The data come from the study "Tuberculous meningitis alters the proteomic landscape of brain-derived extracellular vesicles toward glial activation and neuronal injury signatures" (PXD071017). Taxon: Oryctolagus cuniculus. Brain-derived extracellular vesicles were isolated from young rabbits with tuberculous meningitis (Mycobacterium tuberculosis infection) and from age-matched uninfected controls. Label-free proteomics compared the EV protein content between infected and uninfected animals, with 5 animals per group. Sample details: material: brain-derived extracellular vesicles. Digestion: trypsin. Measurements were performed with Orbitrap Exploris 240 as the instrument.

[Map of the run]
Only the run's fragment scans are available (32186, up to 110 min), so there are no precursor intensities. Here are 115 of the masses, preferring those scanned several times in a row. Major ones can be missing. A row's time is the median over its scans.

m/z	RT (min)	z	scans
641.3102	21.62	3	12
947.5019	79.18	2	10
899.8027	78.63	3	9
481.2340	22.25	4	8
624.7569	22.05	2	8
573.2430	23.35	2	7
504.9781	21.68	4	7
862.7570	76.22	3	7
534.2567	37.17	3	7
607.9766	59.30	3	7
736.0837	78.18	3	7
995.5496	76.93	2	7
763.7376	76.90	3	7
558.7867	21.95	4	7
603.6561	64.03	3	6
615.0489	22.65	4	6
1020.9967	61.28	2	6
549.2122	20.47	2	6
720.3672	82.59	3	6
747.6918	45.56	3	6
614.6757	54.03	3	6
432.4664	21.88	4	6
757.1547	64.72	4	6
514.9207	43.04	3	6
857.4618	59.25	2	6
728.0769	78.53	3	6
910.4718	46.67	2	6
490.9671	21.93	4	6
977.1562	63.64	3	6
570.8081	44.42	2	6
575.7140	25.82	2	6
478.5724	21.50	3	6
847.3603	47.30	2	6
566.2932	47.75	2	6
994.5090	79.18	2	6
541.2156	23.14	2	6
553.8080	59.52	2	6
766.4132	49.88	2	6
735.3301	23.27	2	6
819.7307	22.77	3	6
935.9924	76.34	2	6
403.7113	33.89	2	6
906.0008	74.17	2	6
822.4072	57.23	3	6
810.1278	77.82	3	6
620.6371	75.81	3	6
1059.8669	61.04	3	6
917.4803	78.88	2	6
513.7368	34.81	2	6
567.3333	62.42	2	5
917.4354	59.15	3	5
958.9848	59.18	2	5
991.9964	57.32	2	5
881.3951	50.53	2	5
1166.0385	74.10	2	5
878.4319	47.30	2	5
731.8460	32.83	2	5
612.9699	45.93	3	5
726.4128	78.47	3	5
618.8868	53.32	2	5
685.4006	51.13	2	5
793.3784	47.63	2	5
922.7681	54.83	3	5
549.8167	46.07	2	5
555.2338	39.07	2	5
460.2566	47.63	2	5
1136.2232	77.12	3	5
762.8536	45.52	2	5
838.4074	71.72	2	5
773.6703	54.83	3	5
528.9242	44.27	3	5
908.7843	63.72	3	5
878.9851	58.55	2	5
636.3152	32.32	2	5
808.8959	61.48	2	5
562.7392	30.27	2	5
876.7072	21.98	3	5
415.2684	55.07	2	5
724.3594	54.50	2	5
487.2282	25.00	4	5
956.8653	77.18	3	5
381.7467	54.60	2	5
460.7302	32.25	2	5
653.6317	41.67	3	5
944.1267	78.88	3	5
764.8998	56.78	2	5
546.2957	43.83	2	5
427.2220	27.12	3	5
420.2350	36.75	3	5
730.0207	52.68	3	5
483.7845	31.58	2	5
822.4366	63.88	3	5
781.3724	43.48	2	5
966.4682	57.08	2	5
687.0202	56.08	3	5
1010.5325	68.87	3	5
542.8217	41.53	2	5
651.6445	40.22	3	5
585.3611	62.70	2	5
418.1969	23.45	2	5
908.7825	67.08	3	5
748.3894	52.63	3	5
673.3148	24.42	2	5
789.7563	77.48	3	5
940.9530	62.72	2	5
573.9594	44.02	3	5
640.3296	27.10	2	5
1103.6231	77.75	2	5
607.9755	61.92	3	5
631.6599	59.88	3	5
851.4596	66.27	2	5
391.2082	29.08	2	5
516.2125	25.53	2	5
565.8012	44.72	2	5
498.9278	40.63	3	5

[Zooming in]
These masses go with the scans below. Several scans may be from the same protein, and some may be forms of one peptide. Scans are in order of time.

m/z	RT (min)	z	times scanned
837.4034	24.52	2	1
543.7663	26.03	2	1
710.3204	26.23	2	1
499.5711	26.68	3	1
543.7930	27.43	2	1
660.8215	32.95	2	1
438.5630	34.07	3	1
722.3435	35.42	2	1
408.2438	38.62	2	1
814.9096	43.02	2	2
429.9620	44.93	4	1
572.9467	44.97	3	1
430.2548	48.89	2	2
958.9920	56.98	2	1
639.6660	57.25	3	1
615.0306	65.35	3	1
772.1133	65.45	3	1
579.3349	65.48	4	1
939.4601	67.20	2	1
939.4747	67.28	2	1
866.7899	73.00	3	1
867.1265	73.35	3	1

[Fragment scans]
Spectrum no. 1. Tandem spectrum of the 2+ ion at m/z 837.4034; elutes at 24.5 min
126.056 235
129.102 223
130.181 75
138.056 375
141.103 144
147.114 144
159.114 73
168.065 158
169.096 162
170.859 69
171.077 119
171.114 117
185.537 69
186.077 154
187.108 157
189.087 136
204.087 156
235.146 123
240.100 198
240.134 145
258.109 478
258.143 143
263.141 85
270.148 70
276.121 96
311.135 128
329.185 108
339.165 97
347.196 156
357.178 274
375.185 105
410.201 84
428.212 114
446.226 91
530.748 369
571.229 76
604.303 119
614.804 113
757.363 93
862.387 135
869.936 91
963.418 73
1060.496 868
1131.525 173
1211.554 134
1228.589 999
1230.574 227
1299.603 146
Sequence: STSVAPAPTEENQQSK
Confidence: 0.99
Protein: Neurabin-1 (PPP1R9A, A0A5F9CW77)
Peaks accounted for: {"1228.589": "y11", "1060.496": "y9", "258.109": "b3-18", "530.748": "y9^2", "357.178": "b4-18", "129.102": "y1-18", "1131.525": "y10", "169.096": "AP internal", "187.108": "SV internal", "347.196": "a4", "1299.603": "y12", "240.134": "APA internal", "147.114": "y1", "141.103": "AP-28 internal", "258.143": "SVA internal", "189.087": "b2", "862.387": "y7", "1211.554": "y11-17", "604.303": "y5", "171.077": "b2-18", "171.114": "VA internal", "428.212": "b5-18", "614.804": "y11^2", "375.185": "b4", "276.121": "b3", "446.226": "b5", "159.114": "SV-28 internal"}

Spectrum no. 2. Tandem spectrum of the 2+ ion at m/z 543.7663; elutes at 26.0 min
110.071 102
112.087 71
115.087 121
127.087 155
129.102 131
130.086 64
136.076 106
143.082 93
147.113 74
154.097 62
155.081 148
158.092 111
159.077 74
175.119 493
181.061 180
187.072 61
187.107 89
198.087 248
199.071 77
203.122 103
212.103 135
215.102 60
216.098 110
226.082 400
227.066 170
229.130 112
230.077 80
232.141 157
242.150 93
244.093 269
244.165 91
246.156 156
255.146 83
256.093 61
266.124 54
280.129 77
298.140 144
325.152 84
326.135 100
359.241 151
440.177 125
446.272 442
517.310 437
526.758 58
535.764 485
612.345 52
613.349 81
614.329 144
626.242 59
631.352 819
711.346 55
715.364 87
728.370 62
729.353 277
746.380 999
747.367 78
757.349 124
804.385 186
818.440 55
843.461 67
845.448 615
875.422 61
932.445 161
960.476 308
Sequence: GPGAGSALEDGR
Confidence: 0.90
Protein: AP-2 complex subunit alpha (AP2A1, A0A5F9DAM7)
Peaks accounted for: {"175.119": "y1", "729.353": "y7-18", "804.385": "y8", "932.445": "y10", "232.141": "y2", "127.087": "a2", "155.081": "b2", "212.103": "b3", "158.092": "y1-17", "747.367": "y7", "112.087": "imm(R-17)", "875.422": "y9"}

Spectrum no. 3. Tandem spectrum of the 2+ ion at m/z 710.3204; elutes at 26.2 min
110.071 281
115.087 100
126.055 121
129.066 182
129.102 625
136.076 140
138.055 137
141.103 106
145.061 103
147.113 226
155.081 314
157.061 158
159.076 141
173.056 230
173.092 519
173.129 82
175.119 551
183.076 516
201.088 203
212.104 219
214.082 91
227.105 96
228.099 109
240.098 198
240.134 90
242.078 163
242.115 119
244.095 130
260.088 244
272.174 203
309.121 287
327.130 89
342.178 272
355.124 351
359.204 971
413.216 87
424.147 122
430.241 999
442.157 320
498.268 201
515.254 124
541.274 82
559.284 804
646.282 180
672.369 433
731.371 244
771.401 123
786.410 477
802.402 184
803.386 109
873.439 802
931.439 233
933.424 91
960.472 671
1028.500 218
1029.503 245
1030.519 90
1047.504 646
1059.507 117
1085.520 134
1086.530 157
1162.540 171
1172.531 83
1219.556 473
Sequence: EAGDSSSNLEAPSR
Confidence: 0.99
Protein: Neurabin-1 (PPP1R9A, A0A5F9CW77)
Peaks accounted for: {"430.241": "y4", "359.204": "y3", "559.284": "y5", "873.439": "y8", "960.472": "y9", "1047.504": "y10", "175.119": "y1", "173.092": "a2", "183.076": "b2-18", "786.410": "y7", "1219.556": "y12", "672.369": "y6", "355.124": "b4-18", "442.157": "b5-18", "342.178": "y3-17", "1029.503": "y10-18", "260.088": "GDS internal", "173.056": "GD internal", "201.088": "b2", "240.098": "b3-18", "129.066": "AG internal", "1162.540": "y11", "242.078": "GDS-18 internal", "244.095": "AGD internal", "515.254": "y10-18^2", "145.061": "GD-28 internal", "413.216": "y4-17", "541.274": "y5-18"}

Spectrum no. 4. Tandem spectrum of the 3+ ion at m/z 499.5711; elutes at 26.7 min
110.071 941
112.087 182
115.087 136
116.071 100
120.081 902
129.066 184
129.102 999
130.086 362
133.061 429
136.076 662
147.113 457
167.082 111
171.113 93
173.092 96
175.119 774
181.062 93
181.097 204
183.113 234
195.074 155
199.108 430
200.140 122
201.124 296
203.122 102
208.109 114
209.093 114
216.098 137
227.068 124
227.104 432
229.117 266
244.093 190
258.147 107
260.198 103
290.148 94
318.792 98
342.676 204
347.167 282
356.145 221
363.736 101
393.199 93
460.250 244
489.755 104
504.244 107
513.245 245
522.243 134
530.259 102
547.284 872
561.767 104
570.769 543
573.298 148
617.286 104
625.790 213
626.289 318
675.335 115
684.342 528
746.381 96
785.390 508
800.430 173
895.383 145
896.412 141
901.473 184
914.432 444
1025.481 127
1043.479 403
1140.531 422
Sequence: IDQPEETHSIGRD
Confidence: 0.99
Protein: Chromosome 11 open reading frame 54 (C11orf54, G1T443)
Peaks accounted for: {"110.071": "imm(H)", "547.284": "y5", "570.769": "y10^2", "684.342": "y6", "785.390": "y7", "914.432": "y8", "227.104": "PE internal", "199.108": "PE-28 internal", "1140.531": "y10", "1043.479": "y9", "626.289": "y11-17^2", "201.124": "a2", "347.167": "y3", "229.117": "b2", "460.250": "y4", "356.145": "PEE internal", "625.790": "y11-18^2", "342.676": "y6^2", "244.093": "DQ internal", "112.087": "imm(R-17)", "896.412": "y8-18", "216.098": "DQ-28 internal", "522.243": "y9^2", "209.093": "PE-18 internal", "258.147": "SIG internal", "561.767": "y10-18^2", "530.259": "y5-17", "290.148": "y2", "171.113": "IG internal", "393.199": "y7^2"}

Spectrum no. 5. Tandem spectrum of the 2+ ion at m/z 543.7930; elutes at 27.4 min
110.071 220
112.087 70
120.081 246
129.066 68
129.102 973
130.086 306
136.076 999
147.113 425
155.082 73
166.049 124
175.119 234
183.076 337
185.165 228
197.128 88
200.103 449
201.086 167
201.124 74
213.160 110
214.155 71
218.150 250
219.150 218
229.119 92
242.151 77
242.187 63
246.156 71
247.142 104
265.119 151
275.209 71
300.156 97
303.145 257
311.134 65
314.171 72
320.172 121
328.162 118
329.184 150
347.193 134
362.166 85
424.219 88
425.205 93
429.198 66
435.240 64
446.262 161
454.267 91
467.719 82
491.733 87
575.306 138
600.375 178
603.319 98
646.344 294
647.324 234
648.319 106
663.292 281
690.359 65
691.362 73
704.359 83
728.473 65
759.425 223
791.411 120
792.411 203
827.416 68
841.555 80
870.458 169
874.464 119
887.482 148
Sequence: AQQLAEVEAK
Confidence: 0.99
Protein: Major vault protein (MVP, G1SVM1)
Peaks accounted for: {"129.102": "y1-18", "200.103": "b2", "147.113": "y1", "183.076": "b2-17", "130.086": "y1-17", "646.344": "y6", "218.150": "y2", "759.425": "y7", "870.458": "y8-17", "446.262": "y4", "329.184": "y3-18", "887.482": "y8", "575.306": "y5", "347.193": "y3", "328.162": "b3", "300.156": "AEV internal", "424.219": "b4-17", "201.124": "y2-17", "314.171": "LAE internal", "429.198": "AEVE internal", "311.134": "b3-17", "435.240": "y8-18^2"}

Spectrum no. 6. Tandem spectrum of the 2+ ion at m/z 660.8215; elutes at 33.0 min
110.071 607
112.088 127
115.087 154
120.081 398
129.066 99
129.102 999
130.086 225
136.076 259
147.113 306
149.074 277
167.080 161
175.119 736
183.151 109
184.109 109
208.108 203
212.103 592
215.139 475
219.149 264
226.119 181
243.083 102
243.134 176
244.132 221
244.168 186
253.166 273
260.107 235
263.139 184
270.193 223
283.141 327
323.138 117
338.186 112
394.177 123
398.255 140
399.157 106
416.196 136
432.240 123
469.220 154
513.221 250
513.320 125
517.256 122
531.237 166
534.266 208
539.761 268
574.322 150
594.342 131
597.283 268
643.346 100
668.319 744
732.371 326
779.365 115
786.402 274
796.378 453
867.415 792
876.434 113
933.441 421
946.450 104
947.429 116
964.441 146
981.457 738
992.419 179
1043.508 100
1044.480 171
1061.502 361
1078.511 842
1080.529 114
Sequence: LEPNAQAQMYR
Confidence: 0.99
Protein: AP-2 complex subunit alpha (AP2A1, A0A5F9DAM7)
Peaks accounted for: {"1078.511": "y9", "867.415": "y7", "668.319": "y5", "981.457": "y8", "175.119": "y1", "215.139": "a2", "796.378": "y6", "283.141": "PNA internal", "539.761": "y9^2", "597.283": "y4", "136.076": "imm(Y)", "243.134": "b2", "469.220": "y3", "964.441": "y8-17", "112.088": "imm(R-17)", "338.186": "y2"}

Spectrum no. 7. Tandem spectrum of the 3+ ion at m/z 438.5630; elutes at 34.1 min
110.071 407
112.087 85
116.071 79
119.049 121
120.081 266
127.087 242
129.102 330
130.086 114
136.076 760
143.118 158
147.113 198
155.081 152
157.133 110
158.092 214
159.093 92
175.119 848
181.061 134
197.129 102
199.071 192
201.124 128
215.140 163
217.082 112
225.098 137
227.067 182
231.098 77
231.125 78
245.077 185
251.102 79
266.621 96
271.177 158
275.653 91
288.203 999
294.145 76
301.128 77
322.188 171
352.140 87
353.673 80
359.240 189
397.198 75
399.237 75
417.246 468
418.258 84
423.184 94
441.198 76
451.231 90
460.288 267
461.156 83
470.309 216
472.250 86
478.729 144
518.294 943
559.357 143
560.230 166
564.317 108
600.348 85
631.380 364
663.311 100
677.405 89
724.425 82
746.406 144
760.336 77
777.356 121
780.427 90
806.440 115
Sequence: HYC(cam)VVANPVVR
Confidence: 0.99
Protein: Major vault protein (MVP, G1SVM1)
Peaks accounted for: {"175.119": "y1", "136.076": "imm(Y)", "110.071": "imm(H)", "470.309": "y4", "158.092": "y1-17", "560.230": "b4", "112.087": "imm(R-17)", "461.156": "b3", "301.128": "b2"}

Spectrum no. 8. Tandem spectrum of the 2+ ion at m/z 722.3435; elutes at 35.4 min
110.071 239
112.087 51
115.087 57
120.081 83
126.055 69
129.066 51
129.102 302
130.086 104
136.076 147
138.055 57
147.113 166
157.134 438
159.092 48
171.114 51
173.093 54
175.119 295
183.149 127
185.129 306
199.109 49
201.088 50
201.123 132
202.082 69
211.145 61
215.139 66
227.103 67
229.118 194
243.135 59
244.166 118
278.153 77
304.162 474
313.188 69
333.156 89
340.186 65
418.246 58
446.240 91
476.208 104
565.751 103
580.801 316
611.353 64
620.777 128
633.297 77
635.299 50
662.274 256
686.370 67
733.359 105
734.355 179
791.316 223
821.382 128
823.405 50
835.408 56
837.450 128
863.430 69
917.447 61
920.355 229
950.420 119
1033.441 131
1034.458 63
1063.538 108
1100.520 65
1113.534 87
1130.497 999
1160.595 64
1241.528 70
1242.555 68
Sequence: ALQPLEEGEGDER selected as M+1
Confidence: 0.99
Protein: Major vault protein (MVP, G1SVM1)
Peaks accounted for: {"1130.497": "y10", "304.162": "y2", "157.134": "a2", "185.129": "b2", "175.119": "y1", "662.274": "y6", "920.355": "y8", "791.316": "y7", "1033.441": "y9", "620.777": "y11-18^2", "183.149": "PL-28 internal", "476.208": "y4", "565.751": "y10^2", "1241.528": "y11-17", "313.188": "b3", "215.139": "LE-28 internal", "340.186": "PLE internal", "211.145": "PL internal", "243.135": "LE internal", "112.087": "imm(R-17)"}

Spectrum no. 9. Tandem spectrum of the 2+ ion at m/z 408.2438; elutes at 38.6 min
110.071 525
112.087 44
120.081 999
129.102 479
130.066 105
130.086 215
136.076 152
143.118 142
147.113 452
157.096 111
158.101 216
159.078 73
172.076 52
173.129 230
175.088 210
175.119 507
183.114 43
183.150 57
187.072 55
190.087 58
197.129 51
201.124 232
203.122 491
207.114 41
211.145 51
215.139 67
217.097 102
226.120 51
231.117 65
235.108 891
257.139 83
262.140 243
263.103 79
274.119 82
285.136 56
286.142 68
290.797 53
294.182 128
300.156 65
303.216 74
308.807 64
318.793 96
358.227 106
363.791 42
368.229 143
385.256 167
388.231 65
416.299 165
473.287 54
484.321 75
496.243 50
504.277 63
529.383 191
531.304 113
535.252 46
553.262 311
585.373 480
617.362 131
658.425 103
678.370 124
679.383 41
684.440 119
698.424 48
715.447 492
Sequence: MVTVPLR
Confidence: 0.99
Protein: Major vault protein (MVP, G1SVM1)
Peaks accounted for: {"175.119": "y1", "203.122": "a2", "585.373": "y5", "385.256": "y3", "368.229": "y3-17", "684.440": "y6", "484.321": "y4", "231.117": "b2", "112.087": "imm(R-17)"}

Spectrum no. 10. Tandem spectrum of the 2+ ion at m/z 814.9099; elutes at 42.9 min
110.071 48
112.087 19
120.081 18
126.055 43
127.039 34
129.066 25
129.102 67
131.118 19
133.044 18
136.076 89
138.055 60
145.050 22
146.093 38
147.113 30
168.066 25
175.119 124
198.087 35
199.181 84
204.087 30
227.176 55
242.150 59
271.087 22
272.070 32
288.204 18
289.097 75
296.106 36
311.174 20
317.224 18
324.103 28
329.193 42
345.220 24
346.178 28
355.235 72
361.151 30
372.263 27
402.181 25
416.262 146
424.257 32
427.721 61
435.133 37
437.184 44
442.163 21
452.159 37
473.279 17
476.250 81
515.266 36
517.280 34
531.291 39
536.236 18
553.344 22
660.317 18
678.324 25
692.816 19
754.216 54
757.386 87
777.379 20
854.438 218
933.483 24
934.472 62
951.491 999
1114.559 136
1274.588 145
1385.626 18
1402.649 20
Sequence: LLQC(cam)YPPPEDAAVR
Confidence: 0.99
Protein: AP-2 complex subunit alpha (AP2A1, A0A5F9DAM7)
Peaks accounted for: {"951.491": "y9", "854.438": "y8", "416.262": "y4", "1274.588": "y11", "1114.559": "y10", "175.119": "y1", "136.076": "imm(Y)", "757.386": "y7", "199.181": "a2", "476.250": "y9^2", "289.097": "QC(cam) internal", "355.235": "b3", "934.472": "y9-17", "427.721": "y8^2", "242.150": "LQ internal", "227.176": "b2", "531.291": "y5", "452.159": "QC(cam)Y internal", "296.106": "C(cam)Y-28 internal", "515.266": "b4", "324.103": "C(cam)Y internal", "678.324": "b5", "402.181": "LQC(cam) internal", "933.483": "y9-18", "1402.649": "y12", "112.087": "imm(R-17)", "692.816": "y12-18^2", "1385.626": "y12-17", "133.044": "imm(C(cam))", "660.317": "b5-18", "536.236": "PPPED internal"}

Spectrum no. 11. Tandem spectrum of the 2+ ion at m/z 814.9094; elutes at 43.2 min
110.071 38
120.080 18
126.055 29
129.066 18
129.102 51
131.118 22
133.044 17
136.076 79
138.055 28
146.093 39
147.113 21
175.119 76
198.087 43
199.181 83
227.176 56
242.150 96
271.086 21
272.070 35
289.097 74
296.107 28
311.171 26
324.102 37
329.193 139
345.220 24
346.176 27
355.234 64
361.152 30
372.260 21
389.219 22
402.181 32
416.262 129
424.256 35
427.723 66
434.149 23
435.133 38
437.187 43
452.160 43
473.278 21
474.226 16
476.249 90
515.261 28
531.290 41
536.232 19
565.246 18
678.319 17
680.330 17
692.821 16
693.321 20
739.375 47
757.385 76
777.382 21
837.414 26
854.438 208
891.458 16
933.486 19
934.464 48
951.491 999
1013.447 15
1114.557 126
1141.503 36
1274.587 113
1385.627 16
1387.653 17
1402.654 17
The same precursor as scan 10 and at about the same time. The peaks in common include that scan's y7, y8, y8^2, y9, y9^2, y10, y11 and y12.
Sequence: LLQC(cam)YPPPEDAAVR
Confidence: 0.99
Protein: AP-2 complex subunit alpha (AP2A1, A0A5F9DAM7)
Peaks accounted for: {"951.491": "y9", "854.438": "y8", "416.262": "y4", "1114.557": "y10", "1274.587": "y11", "242.150": "LQ internal", "476.249": "y9^2", "199.181": "a2", "136.076": "imm(Y)", "175.119": "y1", "757.385": "y7", "289.097": "QC(cam) internal", "427.723": "y8^2", "355.234": "b3", "227.176": "b2", "934.464": "y9-17", "739.375": "y7-18", "452.160": "QC(cam)Y internal", "531.290": "y5", "324.102": "C(cam)Y internal", "402.181": "LQC(cam) internal", "296.107": "C(cam)Y-28 internal", "515.261": "b4", "837.414": "y8-17", "693.321": "y12-18^2 M+1", "933.486": "y9-18", "536.232": "PPPED internal", "565.246": "LQC(cam)Y internal", "133.044": "imm(C(cam))", "1402.654": "y12", "692.821": "y12-18^2", "1385.627": "y12-17"}

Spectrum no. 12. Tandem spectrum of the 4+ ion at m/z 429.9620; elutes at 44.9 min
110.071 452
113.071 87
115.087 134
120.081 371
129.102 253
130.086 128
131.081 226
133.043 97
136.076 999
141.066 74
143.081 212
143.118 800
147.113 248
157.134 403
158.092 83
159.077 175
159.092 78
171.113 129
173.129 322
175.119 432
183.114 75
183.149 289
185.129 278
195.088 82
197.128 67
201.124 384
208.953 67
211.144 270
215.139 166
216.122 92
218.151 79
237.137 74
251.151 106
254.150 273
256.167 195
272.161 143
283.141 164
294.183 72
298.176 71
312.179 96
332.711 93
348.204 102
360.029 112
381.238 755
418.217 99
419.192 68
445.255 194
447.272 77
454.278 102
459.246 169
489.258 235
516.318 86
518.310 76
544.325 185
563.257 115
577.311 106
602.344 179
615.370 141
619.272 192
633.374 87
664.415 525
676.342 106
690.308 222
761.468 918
Sequence: GLELGHSGLYAC(cam)FHR
Confidence: 0.90
Protein: Ciliary neurotrophic factor receptor subunit alpha (CNTFR, A0A5F9DCG4)
Peaks accounted for: {"136.076": "imm(Y)", "143.118": "a2", "110.071": "imm(H)", "175.119": "y1", "120.081": "imm(F)", "690.308": "y5", "619.272": "y4", "459.246": "y3", "272.161": "a3", "171.113": "b2", "676.342": "b7-18", "133.043": "imm(C(cam))", "312.179": "y2", "158.092": "y1-17"}

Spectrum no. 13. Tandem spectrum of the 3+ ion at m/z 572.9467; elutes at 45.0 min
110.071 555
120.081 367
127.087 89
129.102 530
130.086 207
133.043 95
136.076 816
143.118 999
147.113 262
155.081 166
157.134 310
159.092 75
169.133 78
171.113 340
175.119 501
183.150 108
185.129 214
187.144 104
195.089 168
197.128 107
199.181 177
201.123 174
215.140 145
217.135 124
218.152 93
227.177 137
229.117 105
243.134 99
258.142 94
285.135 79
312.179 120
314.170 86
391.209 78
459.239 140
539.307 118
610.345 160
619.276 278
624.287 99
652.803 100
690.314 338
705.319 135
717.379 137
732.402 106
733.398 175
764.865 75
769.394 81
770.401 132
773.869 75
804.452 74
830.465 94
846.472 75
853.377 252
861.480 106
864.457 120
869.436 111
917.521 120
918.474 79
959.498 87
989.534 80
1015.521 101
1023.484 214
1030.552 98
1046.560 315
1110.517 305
Same neutral mass as scan 12, at another charge and at about the same time. Recurring here: scan 12's b2, y1, y2, y4 and y5.
Sequence: GLELGHSGLYAC(cam)FHR
Confidence: 0.99
Protein: Ciliary neurotrophic factor receptor subunit alpha (CNTFR, A0A5F9DCG4)
Peaks accounted for: {"143.118": "a2", "136.076": "imm(Y)", "110.071": "imm(H)", "175.119": "y1", "120.081": "imm(F)", "171.113": "b2", "690.314": "y5", "1110.517": "y9", "619.276": "y4", "853.377": "y6", "1023.484": "y8", "195.089": "GH internal", "215.140": "LE-28 internal", "312.179": "y2", "864.457": "b9", "652.803": "y11^2", "624.287": "y10^2", "243.134": "LE internal", "133.043": "imm(C(cam))", "285.135": "FH internal", "764.865": "y13-18^2", "773.869": "y13^2"}

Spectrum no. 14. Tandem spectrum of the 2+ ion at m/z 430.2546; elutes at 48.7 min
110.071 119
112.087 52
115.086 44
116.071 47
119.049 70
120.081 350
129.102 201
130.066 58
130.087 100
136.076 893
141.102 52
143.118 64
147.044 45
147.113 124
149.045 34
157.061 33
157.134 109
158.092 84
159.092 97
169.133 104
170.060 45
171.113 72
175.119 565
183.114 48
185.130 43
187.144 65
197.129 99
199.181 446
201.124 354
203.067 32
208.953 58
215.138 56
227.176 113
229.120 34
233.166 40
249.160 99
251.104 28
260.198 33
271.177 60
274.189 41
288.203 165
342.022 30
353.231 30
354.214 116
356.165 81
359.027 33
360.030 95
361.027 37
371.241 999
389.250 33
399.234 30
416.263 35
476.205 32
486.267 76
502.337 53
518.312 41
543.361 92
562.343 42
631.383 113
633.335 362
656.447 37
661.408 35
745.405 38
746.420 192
Sequence: ILFDPVR
Confidence: 0.99
Protein: Major vault protein (MVP, G1SVM1)
Peaks accounted for: {"371.241": "y3", "175.119": "y1", "199.181": "a2", "633.335": "y5", "120.081": "imm(F)", "746.420": "y6", "354.214": "y3-17", "227.176": "b2", "169.133": "PV-28 internal", "197.129": "PV internal", "158.092": "y1-17", "486.267": "y4", "112.087": "imm(R-17)", "274.189": "y2", "353.231": "y3-18"}

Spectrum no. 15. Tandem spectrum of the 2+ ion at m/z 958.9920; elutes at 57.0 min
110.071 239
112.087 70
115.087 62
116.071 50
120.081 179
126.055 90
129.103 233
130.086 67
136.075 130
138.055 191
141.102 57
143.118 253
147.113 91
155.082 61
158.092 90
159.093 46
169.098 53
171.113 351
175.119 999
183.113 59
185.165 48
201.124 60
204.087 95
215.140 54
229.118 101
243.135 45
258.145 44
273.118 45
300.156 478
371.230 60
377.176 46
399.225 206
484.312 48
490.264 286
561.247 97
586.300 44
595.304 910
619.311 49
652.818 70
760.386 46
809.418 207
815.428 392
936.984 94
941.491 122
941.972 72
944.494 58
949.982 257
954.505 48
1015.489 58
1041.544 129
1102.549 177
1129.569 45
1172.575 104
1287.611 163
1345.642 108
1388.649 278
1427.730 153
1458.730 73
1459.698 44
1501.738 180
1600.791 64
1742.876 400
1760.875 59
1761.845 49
Sequence: GLEVLTDMSRPVELSDR
Confidence: 0.99
Protein: T-complex protein 1 subunit delta (CCT4, A0A5F9C3D7)
Peaks accounted for: {"175.119": "y1", "595.304": "y10^2", "300.156": "b3", "1742.876": "b16", "815.428": "y7", "171.113": "b2", "490.264": "y4", "1388.649": "y12-17", "949.982": "parent-18^2", "143.118": "a2", "809.418": "y14^2", "399.225": "b4", "1501.738": "y13-17", "1102.549": "b10", "1287.611": "y11-17", "1427.730": "b13", "1041.544": "y9-17", "1172.575": "y10-17", "229.118": "EV internal", "158.092": "y1-17", "652.818": "y11^2", "112.087": "imm(R-17)", "1600.791": "y14-17", "201.124": "LS internal", "371.230": "a4", "183.113": "LS-18 internal", "215.140": "LT internal", "619.311": "y5", "954.505": "y8-17", "377.176": "y3", "273.118": "y2-17", "243.135": "LE internal", "586.300": "y10-18^2"}

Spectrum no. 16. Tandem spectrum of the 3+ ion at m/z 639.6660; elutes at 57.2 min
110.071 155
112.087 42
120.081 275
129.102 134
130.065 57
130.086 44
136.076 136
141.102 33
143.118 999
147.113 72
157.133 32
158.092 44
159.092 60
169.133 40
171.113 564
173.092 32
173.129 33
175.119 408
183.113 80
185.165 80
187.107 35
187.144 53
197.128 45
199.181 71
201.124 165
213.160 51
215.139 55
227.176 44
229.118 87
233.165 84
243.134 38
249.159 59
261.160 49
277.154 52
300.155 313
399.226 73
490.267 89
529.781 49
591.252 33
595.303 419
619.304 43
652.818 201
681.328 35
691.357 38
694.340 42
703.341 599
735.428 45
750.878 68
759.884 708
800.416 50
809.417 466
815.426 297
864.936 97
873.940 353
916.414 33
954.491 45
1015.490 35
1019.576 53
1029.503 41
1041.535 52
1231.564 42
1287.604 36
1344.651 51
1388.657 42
The same neutral mass as scan 15, in a different charge state and at about the same time. Recurring here: that scan's b4, y1, y4, y5, y7, y10^2, y11^2 and y14^2.
Sequence: GLEVLTDMSRPVELSDR
Confidence: 0.99
Protein: T-complex protein 1 subunit delta (CCT4, A0A5F9C3D7)
Peaks accounted for: {"143.118": "a2", "759.884": "y13^2", "703.341": "y12^2", "171.113": "b2", "809.417": "y14^2", "595.303": "y10^2", "175.119": "y1", "873.940": "y15^2", "300.155": "b3", "815.426": "y7", "652.818": "y11^2", "201.124": "LS internal", "864.936": "y15-18^2", "490.267": "y4", "229.118": "EV internal", "183.113": "LS-18 internal", "185.165": "VL-28 internal", "399.226": "b4", "750.878": "y13-18^2", "215.139": "LT internal", "187.144": "LT-28 internal", "1041.535": "y9-17", "213.160": "VL internal", "800.416": "y14-18^2", "529.781": "y9^2", "197.128": "PV internal", "158.092": "y1-17", "619.304": "y5", "1388.657": "y12-17", "694.340": "y12-18^2", "112.087": "imm(R-17)", "169.133": "PV-28 internal", "243.134": "LE internal", "1287.604": "y11-17", "173.129": "LS-28 internal"}

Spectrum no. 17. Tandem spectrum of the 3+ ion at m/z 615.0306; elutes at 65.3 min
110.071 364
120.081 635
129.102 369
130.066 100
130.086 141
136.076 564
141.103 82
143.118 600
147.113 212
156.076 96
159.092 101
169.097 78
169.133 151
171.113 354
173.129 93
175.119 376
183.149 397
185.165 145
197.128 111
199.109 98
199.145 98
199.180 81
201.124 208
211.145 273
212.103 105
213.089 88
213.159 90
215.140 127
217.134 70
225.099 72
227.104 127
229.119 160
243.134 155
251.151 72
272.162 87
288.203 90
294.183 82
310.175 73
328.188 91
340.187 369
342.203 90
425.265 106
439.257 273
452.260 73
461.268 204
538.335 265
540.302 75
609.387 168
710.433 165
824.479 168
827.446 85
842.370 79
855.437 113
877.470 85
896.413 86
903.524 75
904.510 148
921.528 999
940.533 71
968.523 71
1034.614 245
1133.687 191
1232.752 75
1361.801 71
Sequence: GITPLEVVLPNTALHLR
Confidence: 0.99
Protein: Major vault protein (MVP, G1SVM1)
Peaks accounted for: {"921.528": "y8", "143.118": "a2", "175.119": "y1", "340.187": "PLE internal", "110.071": "imm(H)", "171.113": "b2", "439.257": "PLEV internal", "1034.614": "y9", "461.268": "y8^2", "1133.687": "y10", "824.479": "y7", "609.387": "y5", "710.433": "y6", "904.510": "y8-17", "425.265": "y3", "328.188": "EVV internal", "288.203": "y2", "342.203": "LEV internal", "272.162": "b3", "1232.752": "y11", "903.524": "y8-18", "310.175": "EVV-18 internal", "452.260": "y8-18^2", "1361.801": "y12"}

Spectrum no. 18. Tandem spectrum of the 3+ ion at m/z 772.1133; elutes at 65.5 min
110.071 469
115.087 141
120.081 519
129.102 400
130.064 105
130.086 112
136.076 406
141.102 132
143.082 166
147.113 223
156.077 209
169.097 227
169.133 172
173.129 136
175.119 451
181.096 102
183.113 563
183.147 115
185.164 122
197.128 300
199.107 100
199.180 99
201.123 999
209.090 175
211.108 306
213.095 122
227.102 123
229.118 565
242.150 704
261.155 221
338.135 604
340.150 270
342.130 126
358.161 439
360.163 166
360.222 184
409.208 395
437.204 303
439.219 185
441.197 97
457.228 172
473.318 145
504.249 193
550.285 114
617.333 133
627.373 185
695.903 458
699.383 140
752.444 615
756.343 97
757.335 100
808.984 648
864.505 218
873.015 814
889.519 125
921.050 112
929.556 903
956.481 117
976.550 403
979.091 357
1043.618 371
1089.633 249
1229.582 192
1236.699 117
Sequence: EVEVLQIIHATIIRPNEALR
Confidence: 0.99
Protein: Major vault protein (MVP, G1SVM1)
Peaks accounted for: {"201.123": "a2", "929.556": "y16^2", "873.015": "y15^2", "242.150": "LQ internal", "808.984": "y14^2", "752.444": "y13^2", "229.118": "b2", "110.071": "imm(H)", "695.903": "y12^2", "175.119": "y1", "358.161": "b3", "1043.618": "y18^2", "979.091": "y17^2", "211.108": "b2-18", "340.150": "b3-18", "864.505": "y15-17^2", "627.373": "y11^2", "439.219": "b4-18", "457.228": "b4", "699.383": "y6", "1236.699": "y11-17", "921.050": "y16-17^2"}

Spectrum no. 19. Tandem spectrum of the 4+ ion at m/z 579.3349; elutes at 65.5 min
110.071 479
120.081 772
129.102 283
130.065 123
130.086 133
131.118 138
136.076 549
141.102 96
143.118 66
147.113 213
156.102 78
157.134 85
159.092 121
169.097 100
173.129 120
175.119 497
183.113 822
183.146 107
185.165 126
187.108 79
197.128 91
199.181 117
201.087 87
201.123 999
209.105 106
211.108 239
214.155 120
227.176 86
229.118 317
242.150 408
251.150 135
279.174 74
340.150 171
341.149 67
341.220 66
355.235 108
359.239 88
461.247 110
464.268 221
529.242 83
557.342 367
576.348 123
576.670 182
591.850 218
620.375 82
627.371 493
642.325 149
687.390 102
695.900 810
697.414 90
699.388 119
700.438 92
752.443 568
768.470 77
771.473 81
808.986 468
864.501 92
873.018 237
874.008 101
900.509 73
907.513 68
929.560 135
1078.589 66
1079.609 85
Same neutral mass as scan 18, at another charge and at about the same time. The peaks in common include that scan's y1, y6, y11^2, y12^2, y13^2, y14^2, y15^2 and y16^2.
Sequence: EVEVLQIIHATIIRPNEALR
Confidence: 0.99
Protein: Major vault protein (MVP, G1SVM1)
Peaks accounted for: {"201.123": "a2", "695.900": "y12^2", "752.443": "y13^2", "175.119": "y1", "627.371": "y11^2", "110.071": "imm(H)", "808.986": "y14^2", "242.150": "LQ internal", "229.118": "b2", "211.108": "b2-18", "873.018": "y15^2", "464.268": "y12^3", "591.850": "y10^2", "340.150": "b3-18", "251.150": "IH internal", "929.560": "y16^2", "214.155": "LQ-28 internal", "699.388": "y6", "199.181": "II-28 internal", "355.235": "LQI internal", "209.105": "HA internal", "687.390": "y12-17^2", "864.501": "y15-17^2", "359.239": "y3", "201.087": "EA internal", "227.176": "II internal", "907.513": "b8-17", "341.220": "VLQ internal"}

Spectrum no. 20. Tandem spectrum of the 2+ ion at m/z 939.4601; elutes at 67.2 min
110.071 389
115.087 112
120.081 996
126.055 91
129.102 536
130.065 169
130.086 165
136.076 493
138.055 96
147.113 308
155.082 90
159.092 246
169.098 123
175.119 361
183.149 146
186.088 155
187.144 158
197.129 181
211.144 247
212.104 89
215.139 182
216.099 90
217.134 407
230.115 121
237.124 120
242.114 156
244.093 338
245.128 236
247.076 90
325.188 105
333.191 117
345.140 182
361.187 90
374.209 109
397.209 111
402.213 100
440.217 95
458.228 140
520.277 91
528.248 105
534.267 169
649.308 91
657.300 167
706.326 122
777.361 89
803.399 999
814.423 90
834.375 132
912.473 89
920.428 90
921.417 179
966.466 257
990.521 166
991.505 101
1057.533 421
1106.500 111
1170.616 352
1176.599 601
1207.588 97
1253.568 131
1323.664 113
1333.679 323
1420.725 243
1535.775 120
Sequence: LTQDPFPLYPGELMEK
Confidence: 0.90
Protein: Major vault protein (MVP, G1SVM1)
Peaks accounted for: {"803.399": "y7", "120.081": "imm(F)", "1176.599": "y10", "129.102": "y1-18", "136.076": "imm(Y)", "1057.533": "b9-18", "217.134": "PF-28 internal", "244.093": "QD internal", "147.113": "y1", "966.466": "y8", "211.144": "PL internal", "1420.725": "y12", "245.128": "PF internal", "345.140": "TQD internal", "215.139": "b2", "197.129": "b2-18", "130.086": "y1-17", "187.144": "a2", "183.149": "PL-28 internal", "458.228": "b4", "230.115": "TQ internal", "1535.775": "y13", "1323.664": "y11", "397.209": "PGEL internal", "374.209": "PLY internal", "325.188": "b3-18", "528.248": "PGELM internal", "440.217": "b4-18", "520.277": "y4", "216.099": "QD-28 internal", "155.082": "PG internal", "912.473": "b8", "212.104": "TQ-18 internal"}

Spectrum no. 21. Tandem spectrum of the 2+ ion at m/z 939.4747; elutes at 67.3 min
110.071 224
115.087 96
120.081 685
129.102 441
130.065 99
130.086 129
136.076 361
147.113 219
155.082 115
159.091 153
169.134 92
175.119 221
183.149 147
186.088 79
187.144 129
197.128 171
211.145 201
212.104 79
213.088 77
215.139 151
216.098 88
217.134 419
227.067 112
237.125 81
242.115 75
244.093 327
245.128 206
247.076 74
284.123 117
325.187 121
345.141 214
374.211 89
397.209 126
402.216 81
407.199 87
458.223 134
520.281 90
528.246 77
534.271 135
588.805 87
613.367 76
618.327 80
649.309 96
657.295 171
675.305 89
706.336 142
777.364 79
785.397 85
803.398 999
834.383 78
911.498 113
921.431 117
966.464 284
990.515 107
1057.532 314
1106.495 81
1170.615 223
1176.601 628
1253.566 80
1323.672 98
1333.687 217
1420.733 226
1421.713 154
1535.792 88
Same precursor as scan 20 and at about the same time. The peaks in common include scan 20's b4, y1, y4, y7, y8, y10, y11 and y12.
Sequence: LTQDPFPLYPGELMEK
Confidence: 0.99
Protein: Major vault protein (MVP, G1SVM1)
Peaks accounted for: {"803.398": "y7", "120.081": "imm(F)", "1176.601": "y10", "129.102": "y1-18", "217.134": "PF-28 internal", "136.076": "imm(Y)", "244.093": "QD internal", "1057.532": "b9-18", "966.464": "y8", "1420.733": "y12", "147.113": "y1", "345.141": "TQD internal", "245.128": "PF internal", "211.145": "PL internal", "197.128": "b2-18", "657.295": "PGELME internal", "215.139": "b2", "183.149": "PL-28 internal", "706.336": "y6", "458.223": "b4", "130.086": "y1-17", "187.144": "a2", "397.209": "PGEL internal", "325.187": "b3-18", "284.123": "PGE internal", "155.082": "PG internal", "1323.672": "y11", "520.281": "y4", "374.211": "PLY internal", "216.098": "QD-28 internal", "407.199": "y3", "588.805": "y10^2", "785.397": "y7-18", "618.327": "PFPLY internal", "213.088": "DP internal", "528.246": "PGELM internal"}

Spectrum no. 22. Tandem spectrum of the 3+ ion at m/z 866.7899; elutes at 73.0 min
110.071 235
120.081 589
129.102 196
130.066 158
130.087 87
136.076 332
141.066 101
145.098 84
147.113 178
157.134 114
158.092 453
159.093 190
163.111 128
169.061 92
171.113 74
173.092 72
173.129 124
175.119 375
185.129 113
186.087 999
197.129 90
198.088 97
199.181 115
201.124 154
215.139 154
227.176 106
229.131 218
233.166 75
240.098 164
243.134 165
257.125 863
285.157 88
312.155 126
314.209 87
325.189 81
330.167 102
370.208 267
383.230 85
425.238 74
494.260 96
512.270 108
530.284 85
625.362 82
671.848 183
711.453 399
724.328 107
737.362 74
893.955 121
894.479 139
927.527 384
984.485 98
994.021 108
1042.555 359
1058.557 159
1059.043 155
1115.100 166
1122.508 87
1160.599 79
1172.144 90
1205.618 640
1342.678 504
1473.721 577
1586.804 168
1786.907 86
Sequence: NAALLESISLIMHYDSEPNLLVR
Confidence: 0.99
Protein: AP-2 complex subunit alpha (AP2A1, A0A5F9DAM7)
Peaks accounted for: {"186.087": "b2", "257.125": "b3", "1205.618": "y10", "1473.721": "y12", "1342.678": "y11", "158.092": "a2", "711.453": "y6", "927.527": "y8", "175.119": "y1", "1042.555": "y9", "136.076": "imm(Y)", "370.208": "b4", "110.071": "imm(H)", "229.131": "a3", "671.848": "y11^2", "1586.804": "y13", "243.134": "LE internal", "240.098": "b3-17", "201.124": "SI internal", "215.139": "LE-28 internal", "312.155": "LES-18 internal", "173.129": "SI-28 internal", "893.955": "y15^2", "199.181": "LL-28 internal", "157.134": "AL-28 internal", "185.129": "AL internal", "994.021": "y17^2", "227.176": "LL internal", "330.167": "LES internal", "984.485": "b18-17^2", "169.061": "b2-17", "314.209": "ISL internal", "1786.907": "y15", "325.189": "PNL internal", "737.362": "y12^2"}

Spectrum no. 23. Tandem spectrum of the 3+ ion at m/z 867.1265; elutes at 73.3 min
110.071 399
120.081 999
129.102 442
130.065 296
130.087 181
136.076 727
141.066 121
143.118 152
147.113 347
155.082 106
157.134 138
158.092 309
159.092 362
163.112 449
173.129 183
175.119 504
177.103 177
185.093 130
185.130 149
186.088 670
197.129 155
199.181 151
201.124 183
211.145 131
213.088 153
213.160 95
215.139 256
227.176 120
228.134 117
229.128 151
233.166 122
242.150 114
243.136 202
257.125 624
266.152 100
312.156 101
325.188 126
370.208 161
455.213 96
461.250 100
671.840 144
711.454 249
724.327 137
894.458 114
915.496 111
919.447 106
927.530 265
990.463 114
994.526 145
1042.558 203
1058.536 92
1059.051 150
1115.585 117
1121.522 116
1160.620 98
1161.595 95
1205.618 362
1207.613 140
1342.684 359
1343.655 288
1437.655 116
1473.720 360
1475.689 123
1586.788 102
Sequence: NAALLESISLIMHYDSEPNLLVR selected as M+1
Confidence: 0.99
Protein: AP-2 complex subunit alpha (AP2A1, A0A5F9DAM7)
Peaks accounted for: {"136.076": "imm(Y)", "186.088": "b2", "257.125": "b3", "175.119": "y1", "110.071": "imm(H)", "1205.618": "y10", "1473.720": "y12", "1342.684": "y11", "158.092": "a2", "927.530": "y8", "711.454": "y6", "1042.558": "y9", "370.208": "b4", "229.128": "a3", "671.840": "y11^2", "325.188": "PNL internal", "1586.788": "y13", "1058.536": "y18^2"}

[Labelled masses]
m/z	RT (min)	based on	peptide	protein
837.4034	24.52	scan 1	STSVAPAPTEENQQSK	PPP1R9A
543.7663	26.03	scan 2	GPGAGSALEDGR	AP2A1
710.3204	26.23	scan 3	EAGDSSSNLEAPSR	PPP1R9A
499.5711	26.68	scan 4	IDQPEETHSIGRD	C11orf54
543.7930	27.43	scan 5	AQQLAEVEAK	MVP
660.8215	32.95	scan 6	LEPNAQAQMYR	AP2A1
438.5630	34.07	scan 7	HYC(cam)VVANPVVR	MVP
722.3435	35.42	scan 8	ALQPLEEGEGDER selected as M+1	MVP
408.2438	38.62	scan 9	MVTVPLR	MVP
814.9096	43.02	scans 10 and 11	LLQC(cam)YPPPEDAAVR	AP2A1
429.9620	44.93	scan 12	GLELGHSGLYAC(cam)FHR	CNTFR
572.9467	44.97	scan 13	GLELGHSGLYAC(cam)FHR	CNTFR
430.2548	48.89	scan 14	ILFDPVR	MVP
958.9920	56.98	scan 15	GLEVLTDMSRPVELSDR	CCT4
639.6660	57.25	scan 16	GLEVLTDMSRPVELSDR	CCT4
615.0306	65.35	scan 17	GITPLEVVLPNTALHLR	MVP
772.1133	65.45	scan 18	EVEVLQIIHATIIRPNEALR	MVP
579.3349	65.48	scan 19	EVEVLQIIHATIIRPNEALR	MVP
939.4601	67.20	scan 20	LTQDPFPLYPGELMEK	MVP
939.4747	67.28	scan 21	LTQDPFPLYPGELMEK	MVP
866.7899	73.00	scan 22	NAALLESISLIMHYDSEPNLLVR	AP2A1
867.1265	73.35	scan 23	NAALLESISLIMHYDSEPNLLVR selected as M+1	AP2A1

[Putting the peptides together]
- Scans 1 and 3: 2 peptides of Neurabin-1 (PPP1R9A, A0A5F9CW77). These scans cover residues 287-316 of its 1327 residues.
- Scans 2, 6, 10, 11, 22 and 23: 4 peptides of AP-2 complex subunit alpha (AP2A1, A0A5F9DAM7). These scans cover residues 318-331, 361-383, 675-686 and 999-1009 of its 1031 residues.
- Scans 5, 7, 8, 9, 14, 17, 18, 19, 20 and 21: 8 peptides of Major vault protein (MVP, G1SVM1). These scans cover residues 43-67, 92-124, 156-175, 336-348 and 784-793 of its 890 residues.